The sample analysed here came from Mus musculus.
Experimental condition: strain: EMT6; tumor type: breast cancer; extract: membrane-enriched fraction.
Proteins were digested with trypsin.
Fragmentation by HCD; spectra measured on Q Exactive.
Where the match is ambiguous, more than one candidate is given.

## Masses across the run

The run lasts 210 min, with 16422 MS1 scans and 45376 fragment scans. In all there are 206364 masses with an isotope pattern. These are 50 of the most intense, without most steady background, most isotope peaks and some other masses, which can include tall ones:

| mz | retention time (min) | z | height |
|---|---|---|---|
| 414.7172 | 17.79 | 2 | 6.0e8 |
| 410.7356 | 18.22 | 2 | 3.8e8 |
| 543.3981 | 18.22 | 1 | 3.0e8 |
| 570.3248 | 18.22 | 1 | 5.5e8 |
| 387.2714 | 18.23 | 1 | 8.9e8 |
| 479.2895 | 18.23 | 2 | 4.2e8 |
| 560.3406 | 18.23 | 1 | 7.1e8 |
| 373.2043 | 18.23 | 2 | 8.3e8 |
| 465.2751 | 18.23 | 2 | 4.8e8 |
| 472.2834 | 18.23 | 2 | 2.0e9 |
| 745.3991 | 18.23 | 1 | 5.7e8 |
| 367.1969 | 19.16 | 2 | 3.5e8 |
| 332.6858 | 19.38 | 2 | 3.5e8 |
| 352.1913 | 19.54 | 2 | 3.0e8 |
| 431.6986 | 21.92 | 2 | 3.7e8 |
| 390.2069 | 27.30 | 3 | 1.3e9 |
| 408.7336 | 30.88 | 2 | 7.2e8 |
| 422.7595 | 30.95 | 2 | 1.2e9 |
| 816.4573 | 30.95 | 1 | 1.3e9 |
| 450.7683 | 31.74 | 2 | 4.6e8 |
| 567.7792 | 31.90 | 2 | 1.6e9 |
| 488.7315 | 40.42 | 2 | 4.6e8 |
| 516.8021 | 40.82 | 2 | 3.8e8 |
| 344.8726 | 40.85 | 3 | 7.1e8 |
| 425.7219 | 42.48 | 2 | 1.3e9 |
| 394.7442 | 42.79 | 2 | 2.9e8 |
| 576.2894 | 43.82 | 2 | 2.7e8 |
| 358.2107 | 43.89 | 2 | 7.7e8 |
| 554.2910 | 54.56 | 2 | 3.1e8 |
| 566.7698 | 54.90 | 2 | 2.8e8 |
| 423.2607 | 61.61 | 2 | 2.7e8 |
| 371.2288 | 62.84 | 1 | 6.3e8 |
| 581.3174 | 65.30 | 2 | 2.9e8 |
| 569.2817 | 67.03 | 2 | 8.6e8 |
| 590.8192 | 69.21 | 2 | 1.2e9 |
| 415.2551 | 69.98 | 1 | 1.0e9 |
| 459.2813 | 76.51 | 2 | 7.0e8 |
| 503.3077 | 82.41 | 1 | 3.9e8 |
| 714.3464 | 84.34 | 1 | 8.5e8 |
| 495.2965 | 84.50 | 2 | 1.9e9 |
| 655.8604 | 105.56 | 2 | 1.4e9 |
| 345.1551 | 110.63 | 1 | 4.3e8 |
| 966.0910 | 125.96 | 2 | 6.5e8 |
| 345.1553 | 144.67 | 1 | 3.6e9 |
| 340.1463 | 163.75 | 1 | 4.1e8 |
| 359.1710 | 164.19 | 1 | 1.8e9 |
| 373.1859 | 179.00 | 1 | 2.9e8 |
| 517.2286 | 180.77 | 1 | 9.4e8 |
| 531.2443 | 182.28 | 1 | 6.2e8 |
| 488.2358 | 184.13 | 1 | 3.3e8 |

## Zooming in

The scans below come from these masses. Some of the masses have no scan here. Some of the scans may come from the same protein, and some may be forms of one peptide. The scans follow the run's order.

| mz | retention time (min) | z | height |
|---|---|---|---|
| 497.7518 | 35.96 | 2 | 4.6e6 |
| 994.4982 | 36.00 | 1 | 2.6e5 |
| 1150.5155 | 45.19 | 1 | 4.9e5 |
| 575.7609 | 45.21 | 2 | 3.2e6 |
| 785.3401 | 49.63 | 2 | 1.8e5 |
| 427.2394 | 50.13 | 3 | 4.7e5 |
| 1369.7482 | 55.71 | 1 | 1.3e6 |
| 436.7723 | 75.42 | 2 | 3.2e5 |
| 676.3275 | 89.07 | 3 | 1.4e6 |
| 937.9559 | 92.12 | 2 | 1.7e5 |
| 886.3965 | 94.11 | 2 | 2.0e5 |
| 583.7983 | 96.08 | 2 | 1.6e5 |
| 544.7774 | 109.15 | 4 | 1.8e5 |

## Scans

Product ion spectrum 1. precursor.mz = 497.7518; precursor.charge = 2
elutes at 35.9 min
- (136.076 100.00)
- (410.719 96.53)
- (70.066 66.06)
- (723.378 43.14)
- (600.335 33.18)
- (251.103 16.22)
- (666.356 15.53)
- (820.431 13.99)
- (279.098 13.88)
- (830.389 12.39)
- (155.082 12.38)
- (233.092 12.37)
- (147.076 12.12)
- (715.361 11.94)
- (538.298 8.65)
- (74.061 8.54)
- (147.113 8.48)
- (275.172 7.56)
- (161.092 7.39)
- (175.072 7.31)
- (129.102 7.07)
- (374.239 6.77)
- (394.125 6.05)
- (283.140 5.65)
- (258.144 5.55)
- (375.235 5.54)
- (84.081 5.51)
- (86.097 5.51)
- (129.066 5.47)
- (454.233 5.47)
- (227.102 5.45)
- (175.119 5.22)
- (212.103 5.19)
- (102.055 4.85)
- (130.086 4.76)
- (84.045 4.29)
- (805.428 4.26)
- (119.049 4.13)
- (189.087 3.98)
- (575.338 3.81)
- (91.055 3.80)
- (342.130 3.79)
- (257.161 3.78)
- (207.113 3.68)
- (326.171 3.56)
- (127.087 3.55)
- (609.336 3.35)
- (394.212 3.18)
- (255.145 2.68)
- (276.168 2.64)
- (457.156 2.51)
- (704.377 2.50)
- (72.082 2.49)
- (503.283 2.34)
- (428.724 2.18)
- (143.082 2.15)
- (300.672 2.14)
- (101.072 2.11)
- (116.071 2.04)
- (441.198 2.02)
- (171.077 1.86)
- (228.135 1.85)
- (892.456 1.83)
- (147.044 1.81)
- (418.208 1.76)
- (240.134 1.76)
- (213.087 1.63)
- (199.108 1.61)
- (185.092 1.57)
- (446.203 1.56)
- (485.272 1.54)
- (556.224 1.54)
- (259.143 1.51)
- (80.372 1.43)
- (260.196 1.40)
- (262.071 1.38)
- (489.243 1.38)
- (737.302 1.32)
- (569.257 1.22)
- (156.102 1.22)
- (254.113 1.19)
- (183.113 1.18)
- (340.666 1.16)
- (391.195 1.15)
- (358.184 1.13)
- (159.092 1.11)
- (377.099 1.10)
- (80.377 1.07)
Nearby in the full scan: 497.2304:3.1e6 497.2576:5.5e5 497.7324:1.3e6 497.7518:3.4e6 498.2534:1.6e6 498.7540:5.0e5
Proposed peptide: SSPGGAYVTR (confidence 99%)
From: Vimentin (Vim, P20152)
Annotation: [(136.076, "imm(Y)"), (410.719, "y8++"), (70.066, "imm(P)"), (723.378, "y7+"), (666.356, "y6+"), (820.431, "y8+"), (155.082, "internal PG"), (147.076, "a2+"), (538.298, "y4+"), (74.061, "imm(T)"), (175.072, "b2+"), (283.140, "internal PGGA"), (375.235, "y3+"), (129.066, "internal GA"), (454.233, "y9++"), (175.119, "y1+"), (212.103, "internal PGG"), (127.087, "internal PG-CO"), (609.336, "y5+"), (276.168, "y2+"), (72.082, "imm(V)"), (101.072, "internal GA-CO"), (185.092, "internal SP"), (446.203, "internal PGGAY"), (259.143, "y2-NH3+"), (489.243, "prec-NH3++"), (254.113, "b3-H2O+"), (391.195, "internal GAYV")]

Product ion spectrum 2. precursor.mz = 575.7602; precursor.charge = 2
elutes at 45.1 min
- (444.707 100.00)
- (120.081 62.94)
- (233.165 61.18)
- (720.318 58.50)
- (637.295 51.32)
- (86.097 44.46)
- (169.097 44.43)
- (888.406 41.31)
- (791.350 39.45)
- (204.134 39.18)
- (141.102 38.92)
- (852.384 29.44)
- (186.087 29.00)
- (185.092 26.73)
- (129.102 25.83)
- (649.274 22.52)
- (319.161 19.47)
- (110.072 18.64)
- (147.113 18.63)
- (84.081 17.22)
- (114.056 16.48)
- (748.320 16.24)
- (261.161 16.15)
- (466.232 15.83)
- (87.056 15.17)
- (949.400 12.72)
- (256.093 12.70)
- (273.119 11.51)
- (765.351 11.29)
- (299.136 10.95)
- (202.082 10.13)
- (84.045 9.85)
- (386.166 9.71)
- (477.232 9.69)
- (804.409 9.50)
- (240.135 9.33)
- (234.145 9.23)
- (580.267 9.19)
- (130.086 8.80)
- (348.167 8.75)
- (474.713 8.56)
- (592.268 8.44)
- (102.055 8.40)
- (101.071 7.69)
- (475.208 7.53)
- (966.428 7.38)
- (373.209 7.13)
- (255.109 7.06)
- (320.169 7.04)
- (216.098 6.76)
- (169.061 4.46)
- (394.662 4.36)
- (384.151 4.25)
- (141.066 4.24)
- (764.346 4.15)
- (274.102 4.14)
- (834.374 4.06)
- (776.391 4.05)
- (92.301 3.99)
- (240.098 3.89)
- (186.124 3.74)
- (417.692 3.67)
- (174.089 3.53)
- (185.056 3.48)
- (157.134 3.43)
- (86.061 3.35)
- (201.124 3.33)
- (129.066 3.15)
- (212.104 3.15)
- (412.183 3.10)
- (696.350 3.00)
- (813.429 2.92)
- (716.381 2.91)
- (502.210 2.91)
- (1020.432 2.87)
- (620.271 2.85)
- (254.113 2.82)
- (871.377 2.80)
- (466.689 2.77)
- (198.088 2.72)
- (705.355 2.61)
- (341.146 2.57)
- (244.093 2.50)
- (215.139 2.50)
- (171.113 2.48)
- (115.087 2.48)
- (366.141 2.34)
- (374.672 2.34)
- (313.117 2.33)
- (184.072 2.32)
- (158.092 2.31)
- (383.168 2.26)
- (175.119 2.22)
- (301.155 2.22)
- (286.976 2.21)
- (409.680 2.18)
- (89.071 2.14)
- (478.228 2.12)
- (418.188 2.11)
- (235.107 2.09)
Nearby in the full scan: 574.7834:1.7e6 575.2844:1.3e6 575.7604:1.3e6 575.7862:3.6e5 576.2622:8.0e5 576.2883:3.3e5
Proposed peptide: [+42.0106]-AANSQGNFDGK (confidence 99%)
From: FUN14 domain-containing protein 2 (Fundc2, Q9D6K8)
Annotation: [(120.081, "imm(F)"), (637.295, "y6+"), (204.134, "y2+"), (852.384, "y8+"), (185.092, "b2+"), (129.102, "y1-H2O+"), (319.161, "y3+"), (147.113, "y1+"), (84.081, "imm(K-NH3)"), (114.056, "b1+"), (748.320, "y7-NH3+"), (466.232, "y4+"), (87.056, "imm(N)"), (949.400, "y9-NH3+"), (273.119, "internal ANS"), (765.351, "y7+"), (299.136, "b3+"), (84.045, "imm(Q-NH3)"), (386.166, "b4+"), (580.267, "y5+"), (130.086, "y1-NH3+"), (474.713, "y9-H2O++"), (101.071, "imm(Q)"), (475.208, "y9-NH3++"), (966.428, "y9+"), (255.109, "internal ANS-H2O"), (834.374, "y8-H2O+"), (186.124, "y2-H2O+"), (417.692, "y8-H2O++"), (86.061, "a1+"), (1020.432, "y10-NH3+"), (620.271, "y6-NH3+"), (301.155, "y3-H2O+"), (418.188, "y8-NH3++")]
Likely co-fragmented peptide: FLPAAGDENSK (2+, m/z 574.78): y2+ 234.145, b2+ 261.161, y4+ 477.232, y6+ 649.274, y7+ 720.318, y8+ 791.350, y9+ 888.406

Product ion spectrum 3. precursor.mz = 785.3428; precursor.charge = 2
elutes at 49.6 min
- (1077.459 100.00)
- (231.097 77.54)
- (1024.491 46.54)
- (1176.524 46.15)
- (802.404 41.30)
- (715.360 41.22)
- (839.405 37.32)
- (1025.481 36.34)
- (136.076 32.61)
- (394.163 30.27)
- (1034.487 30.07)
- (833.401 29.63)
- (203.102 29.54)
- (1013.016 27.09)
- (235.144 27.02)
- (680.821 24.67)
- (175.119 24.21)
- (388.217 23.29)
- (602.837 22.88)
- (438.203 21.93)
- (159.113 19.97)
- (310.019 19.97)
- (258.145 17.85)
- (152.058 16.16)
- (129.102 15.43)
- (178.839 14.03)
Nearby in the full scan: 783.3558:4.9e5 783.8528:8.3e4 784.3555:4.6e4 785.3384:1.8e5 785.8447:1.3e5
Proposed peptide: TEYVC[+57.0215]DSPTEGPSK (confidence 90%)
From: Vezatin (Vezt, Q3ZK22)
Annotation: [(1077.459, "y10+"), (231.097, "b2+"), (1176.524, "y11+"), (802.404, "y8+"), (715.360, "y7+"), (136.076, "imm(Y)"), (394.163, "b3+"), (203.102, "a2+"), (388.217, "y4+"), (129.102, "y1-H2O+")]

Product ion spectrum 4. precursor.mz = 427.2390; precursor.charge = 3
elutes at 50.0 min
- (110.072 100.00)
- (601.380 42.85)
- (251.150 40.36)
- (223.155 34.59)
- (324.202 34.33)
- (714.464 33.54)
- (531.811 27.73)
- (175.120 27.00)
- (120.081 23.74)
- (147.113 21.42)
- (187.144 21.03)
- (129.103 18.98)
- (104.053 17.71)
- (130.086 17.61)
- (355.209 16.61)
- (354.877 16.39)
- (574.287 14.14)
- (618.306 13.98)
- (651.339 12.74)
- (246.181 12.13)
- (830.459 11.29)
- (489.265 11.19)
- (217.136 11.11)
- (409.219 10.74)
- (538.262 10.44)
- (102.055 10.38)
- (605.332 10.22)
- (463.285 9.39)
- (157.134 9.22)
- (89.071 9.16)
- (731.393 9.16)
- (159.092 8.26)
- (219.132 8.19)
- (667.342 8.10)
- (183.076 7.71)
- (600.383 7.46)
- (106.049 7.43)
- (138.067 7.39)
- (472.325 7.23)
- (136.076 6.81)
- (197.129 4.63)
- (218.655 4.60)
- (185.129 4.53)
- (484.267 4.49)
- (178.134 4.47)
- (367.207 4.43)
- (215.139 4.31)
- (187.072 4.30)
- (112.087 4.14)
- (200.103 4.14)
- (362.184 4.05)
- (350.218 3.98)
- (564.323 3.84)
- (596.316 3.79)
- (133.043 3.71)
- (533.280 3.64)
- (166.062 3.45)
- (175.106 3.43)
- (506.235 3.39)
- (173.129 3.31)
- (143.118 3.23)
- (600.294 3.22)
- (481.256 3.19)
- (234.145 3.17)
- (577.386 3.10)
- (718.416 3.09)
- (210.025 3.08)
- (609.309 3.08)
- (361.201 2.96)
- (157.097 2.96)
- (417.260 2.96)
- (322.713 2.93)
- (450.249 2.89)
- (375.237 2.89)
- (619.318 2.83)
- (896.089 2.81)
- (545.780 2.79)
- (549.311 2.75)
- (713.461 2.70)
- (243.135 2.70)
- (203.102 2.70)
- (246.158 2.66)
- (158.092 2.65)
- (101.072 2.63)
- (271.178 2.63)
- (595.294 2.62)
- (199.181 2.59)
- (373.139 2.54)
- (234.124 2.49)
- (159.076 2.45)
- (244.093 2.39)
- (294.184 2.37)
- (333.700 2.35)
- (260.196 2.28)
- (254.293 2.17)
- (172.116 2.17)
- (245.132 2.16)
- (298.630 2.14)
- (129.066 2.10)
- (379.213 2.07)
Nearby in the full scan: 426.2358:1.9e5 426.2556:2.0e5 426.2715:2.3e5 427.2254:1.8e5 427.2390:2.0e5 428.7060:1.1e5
Proposed peptide: AQIHVLEGGEVK (confidence 99%)
From: DNA ligase 1 (Lig1, P37913)
Annotation: [(110.072, "imm(H)"), (147.113, "y1+"), (129.103, "y1-H2O+"), (130.086, "y1-NH3+"), (618.306, "y6+"), (246.181, "y2+"), (830.459, "y8+"), (489.265, "y5+"), (102.055, "imm(E)"), (731.393, "y7+"), (183.076, "b2-NH3+"), (484.267, "y9++"), (200.103, "b2+"), (350.218, "internal IHV"), (596.316, "y11-NH3++"), (600.294, "y6-H2O+"), (450.249, "b4+"), (549.311, "b5+"), (101.072, "imm(Q)"), (244.093, "internal EGG"), (245.132, "y5++")]

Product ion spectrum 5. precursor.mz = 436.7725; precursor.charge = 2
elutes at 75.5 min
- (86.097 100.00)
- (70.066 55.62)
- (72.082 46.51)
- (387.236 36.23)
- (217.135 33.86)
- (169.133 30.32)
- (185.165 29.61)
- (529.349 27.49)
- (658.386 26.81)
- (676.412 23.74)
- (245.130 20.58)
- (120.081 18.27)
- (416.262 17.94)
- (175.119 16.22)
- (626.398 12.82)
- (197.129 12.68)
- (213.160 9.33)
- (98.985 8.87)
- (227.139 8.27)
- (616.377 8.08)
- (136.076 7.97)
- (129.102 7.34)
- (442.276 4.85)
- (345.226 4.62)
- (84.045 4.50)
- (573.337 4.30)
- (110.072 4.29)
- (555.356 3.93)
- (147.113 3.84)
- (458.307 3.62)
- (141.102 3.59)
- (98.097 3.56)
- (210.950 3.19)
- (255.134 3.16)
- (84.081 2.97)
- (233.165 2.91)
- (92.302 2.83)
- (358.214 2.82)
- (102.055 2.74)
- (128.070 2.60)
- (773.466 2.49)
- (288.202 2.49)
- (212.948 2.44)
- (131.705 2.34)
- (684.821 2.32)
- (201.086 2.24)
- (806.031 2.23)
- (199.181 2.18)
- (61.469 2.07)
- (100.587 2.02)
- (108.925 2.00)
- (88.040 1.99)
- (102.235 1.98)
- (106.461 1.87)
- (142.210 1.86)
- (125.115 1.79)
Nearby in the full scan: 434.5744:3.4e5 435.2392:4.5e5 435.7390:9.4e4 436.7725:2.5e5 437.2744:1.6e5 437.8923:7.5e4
Proposed peptide: VPFLAVAR (confidence 99%)
From: DNA ligase 1 (Lig1, P37913)
Annotation: [(86.097, "imm(L/I)"), (70.066, "imm(P)"), (72.082, "imm(V)"), (387.236, "y7++"), (217.135, "internal PF-CO"), (169.133, "a2+"), (529.349, "y5+"), (676.412, "y6+"), (245.130, "internal PF"), (120.081, "imm(F)"), (416.262, "y4+"), (175.119, "y1+"), (197.129, "b2+"), (345.226, "y3+"), (358.214, "internal PFL"), (773.466, "y7+")]

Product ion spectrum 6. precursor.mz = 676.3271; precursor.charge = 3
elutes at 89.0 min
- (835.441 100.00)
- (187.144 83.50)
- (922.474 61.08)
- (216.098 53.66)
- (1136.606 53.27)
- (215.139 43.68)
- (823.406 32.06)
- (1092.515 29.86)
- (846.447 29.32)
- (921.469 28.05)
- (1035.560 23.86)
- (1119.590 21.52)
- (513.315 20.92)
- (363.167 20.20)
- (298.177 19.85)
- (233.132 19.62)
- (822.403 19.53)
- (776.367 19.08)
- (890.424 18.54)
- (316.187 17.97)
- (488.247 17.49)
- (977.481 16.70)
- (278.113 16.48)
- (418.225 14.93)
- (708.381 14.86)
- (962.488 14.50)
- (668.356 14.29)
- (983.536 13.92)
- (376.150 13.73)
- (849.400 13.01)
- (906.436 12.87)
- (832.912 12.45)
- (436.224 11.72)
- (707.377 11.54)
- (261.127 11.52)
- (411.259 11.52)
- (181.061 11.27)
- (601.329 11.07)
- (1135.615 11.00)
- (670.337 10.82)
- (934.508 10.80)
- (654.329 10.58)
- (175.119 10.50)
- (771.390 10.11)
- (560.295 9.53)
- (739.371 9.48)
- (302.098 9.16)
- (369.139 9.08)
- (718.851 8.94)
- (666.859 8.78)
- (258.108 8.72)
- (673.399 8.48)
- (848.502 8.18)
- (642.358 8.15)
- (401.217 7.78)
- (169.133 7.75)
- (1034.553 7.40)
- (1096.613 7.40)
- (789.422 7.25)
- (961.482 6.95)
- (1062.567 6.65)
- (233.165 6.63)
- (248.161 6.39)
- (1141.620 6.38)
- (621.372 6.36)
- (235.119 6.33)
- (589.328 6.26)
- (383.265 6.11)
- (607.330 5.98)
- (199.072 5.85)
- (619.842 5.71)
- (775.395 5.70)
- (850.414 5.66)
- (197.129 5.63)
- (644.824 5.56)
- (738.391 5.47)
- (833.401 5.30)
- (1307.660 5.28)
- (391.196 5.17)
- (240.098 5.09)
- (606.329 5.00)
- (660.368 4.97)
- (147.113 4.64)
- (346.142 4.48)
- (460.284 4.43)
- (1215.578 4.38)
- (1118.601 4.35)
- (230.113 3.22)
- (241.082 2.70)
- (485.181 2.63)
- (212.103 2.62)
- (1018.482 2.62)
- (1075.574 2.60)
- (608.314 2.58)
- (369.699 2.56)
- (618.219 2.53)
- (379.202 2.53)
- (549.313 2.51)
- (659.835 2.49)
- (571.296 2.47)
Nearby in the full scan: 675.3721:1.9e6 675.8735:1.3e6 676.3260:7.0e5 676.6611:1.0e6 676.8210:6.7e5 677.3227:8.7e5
Proposed peptide: SQFLDEGMGGAVPHLSPER (confidence 99%)
From: Metalloreductase STEAP2 (Steap2, Q8BWB6)
Annotation: [(835.441, "y7+"), (216.098, "b2+"), (1119.590, "y11+"), (363.167, "b3+"), (298.177, "internal LSP"), (776.367, "y15++"), (488.247, "y4+"), (418.225, "y7++"), (906.436, "y17++"), (832.912, "y16++"), (601.329, "y5+"), (934.508, "y8+"), (654.329, "y13++"), (175.119, "y1+"), (560.295, "y11++"), (302.098, "internal DEG"), (718.851, "y14++"), (401.217, "y3+"), (1062.567, "y10+"), (199.072, "b2-NH3+"), (738.391, "y6+"), (1307.660, "y13+"), (346.142, "b3-NH3+"), (369.699, "y6++")]
Likely co-fragmented peptide: TLTIVDTGIGMTK (2+, m/z 675.37): y1+ 147.113, b2+ 215.139, y2+ 248.161, b3+ 316.187, y3+ 379.202, y4+ 436.224, y6+ 606.329, y7+ 707.377, y8+ 822.403, y9+ 921.469, y10+ 1034.553

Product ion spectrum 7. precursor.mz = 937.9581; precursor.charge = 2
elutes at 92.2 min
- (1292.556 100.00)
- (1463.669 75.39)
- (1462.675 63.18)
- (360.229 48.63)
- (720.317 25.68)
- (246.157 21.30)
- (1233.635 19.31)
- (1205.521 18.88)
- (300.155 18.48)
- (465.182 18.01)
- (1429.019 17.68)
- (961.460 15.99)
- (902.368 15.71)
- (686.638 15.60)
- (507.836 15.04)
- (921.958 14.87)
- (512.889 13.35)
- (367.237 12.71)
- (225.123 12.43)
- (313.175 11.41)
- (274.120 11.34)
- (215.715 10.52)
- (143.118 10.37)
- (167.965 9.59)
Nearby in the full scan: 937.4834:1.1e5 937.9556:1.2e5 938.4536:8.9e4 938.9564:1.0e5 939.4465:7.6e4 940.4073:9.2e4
Proposed peptide: ELGLGLSEDQISEEEAR (confidence 90%)
From: Vezatin (Vezt, Q3ZK22)
Annotation: [(1292.556, "y11+"), (1463.669, "y13+ isotope"), (1462.675, "y13+"), (720.317, "y6+"), (246.157, "y2+"), (1205.521, "y10+"), (300.155, "b3+"), (961.460, "y8+"), (225.123, "b2-H2O+")]

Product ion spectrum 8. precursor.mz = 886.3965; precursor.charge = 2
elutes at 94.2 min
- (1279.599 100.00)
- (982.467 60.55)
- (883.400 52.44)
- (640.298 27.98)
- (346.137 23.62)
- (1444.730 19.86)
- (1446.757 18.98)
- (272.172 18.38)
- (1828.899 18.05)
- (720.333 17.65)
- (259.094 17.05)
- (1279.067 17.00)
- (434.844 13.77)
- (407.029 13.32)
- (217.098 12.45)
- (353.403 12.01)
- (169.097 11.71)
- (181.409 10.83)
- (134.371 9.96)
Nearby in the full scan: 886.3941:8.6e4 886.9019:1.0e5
Proposed peptide: FSEEPAEVYGDFEPR (confidence 90%)
From: Torsin-1A-interacting protein 1 (Tor1aip1, Q921T2)
Annotation: [(1279.599, "y11+"), (982.467, "y8+"), (883.400, "y7+"), (640.298, "y11++"), (346.137, "b3-H2O+"), (272.172, "y2+"), (720.333, "y6+"), (259.094, "internal EE"), (217.098, "b2-H2O+"), (169.097, "internal PA")]

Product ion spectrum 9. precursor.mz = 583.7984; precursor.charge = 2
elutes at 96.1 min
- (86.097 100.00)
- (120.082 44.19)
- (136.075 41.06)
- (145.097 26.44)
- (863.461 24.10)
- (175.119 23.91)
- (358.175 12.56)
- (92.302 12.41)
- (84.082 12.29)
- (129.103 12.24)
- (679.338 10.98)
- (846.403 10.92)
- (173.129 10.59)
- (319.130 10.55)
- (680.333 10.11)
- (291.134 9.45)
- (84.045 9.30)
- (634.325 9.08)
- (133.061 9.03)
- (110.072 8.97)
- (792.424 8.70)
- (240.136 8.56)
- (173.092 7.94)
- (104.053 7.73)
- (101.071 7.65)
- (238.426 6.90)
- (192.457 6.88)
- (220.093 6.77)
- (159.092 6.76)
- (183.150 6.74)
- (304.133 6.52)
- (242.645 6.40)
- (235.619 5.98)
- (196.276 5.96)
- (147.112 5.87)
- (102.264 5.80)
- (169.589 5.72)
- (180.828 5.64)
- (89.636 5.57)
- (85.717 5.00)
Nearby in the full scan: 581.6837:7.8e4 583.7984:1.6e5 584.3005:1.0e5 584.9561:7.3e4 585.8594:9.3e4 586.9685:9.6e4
Proposed peptide: TAMALLFEDR (confidence 99%)
From: Lactosylceramide alpha-2,3-sialyltransferase (St3gal5, O88829)
Annotation: [(86.097, "imm(L/I)"), (120.082, "imm(F)"), (145.097, "a2+"), (863.461, "y7+"), (175.119, "y1+"), (679.338, "y5+"), (84.045, "imm(E-H2O)"), (792.424, "y6+"), (173.092, "b2+"), (104.053, "imm(M)"), (304.133, "b3+")]

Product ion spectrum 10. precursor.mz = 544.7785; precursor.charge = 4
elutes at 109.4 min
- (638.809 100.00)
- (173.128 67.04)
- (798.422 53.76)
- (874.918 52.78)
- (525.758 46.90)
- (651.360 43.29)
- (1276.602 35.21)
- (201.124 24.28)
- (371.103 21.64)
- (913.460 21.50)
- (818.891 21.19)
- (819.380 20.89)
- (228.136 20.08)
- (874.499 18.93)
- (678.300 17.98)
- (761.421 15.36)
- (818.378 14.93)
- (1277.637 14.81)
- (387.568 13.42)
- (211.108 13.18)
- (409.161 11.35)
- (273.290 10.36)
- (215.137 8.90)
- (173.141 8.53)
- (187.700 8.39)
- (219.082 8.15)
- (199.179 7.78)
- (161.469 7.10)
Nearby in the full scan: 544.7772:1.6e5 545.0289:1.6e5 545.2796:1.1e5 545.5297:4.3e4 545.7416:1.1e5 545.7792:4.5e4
Proposed peptide: VQSLLDMLPEHDFPEHLR (confidence 90%)
From: Lactosylceramide alpha-2,3-sialyltransferase (St3gal5, O88829)
Annotation: [(638.809, "y10++"), (173.128, "internal SL-CO"), (798.422, "y6+"), (874.918, "y14++"), (525.758, "y8++"), (651.360, "y5+"), (1276.602, "y10+"), (201.124, "internal SL"), (913.460, "y7+"), (228.136, "b2+"), (818.378, "y13++"), (211.108, "b2-NH3+")]

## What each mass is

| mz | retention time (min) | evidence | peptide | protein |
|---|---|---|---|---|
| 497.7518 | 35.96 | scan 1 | SSPGGAYVTR | Vim |
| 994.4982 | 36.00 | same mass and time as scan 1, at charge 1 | SSPGGAYVTR | Vim |
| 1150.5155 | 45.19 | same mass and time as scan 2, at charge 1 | [+42.0106]-AANSQGNFDGK | Fundc2 |
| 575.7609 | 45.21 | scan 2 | [+42.0106]-AANSQGNFDGK | Fundc2 |
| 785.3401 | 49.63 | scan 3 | TEYVC[+57.0215]DSPTEGPSK | Vezt |
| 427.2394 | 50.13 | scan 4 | AQIHVLEGGEVK | Lig1 |
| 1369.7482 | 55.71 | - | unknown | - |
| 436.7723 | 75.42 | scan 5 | VPFLAVAR | Lig1 |
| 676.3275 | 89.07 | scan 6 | SQFLDEGMGGAVPHLSPER | Steap2 |
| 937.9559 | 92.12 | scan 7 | ELGLGLSEDQISEEEAR | Vezt |
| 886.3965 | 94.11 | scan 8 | FSEEPAEVYGDFEPR | Tor1aip1 |
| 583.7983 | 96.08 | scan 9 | TAMALLFEDR | St3gal5 |
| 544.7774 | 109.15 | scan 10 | VQSLLDMLPEHDFPEHLR | St3gal5 |

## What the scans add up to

- Scans 3 and 7: 2 peptides of Vezatin (Vezt, Q3ZK22). These scans cover residues 304-320 and 661-674 of its 780 residues.
- Scans 4 and 5: 2 peptides of DNA ligase 1 (Lig1, P37913). These scans cover residues 285-292 and 572-583 of its 916 residues.
- Scans 9 and 10: 2 peptides of Lactosylceramide alpha-2,3-sialyltransferase (St3gal5, O88829). These scans cover residues 126-135 and 170-187 of its 414 residues.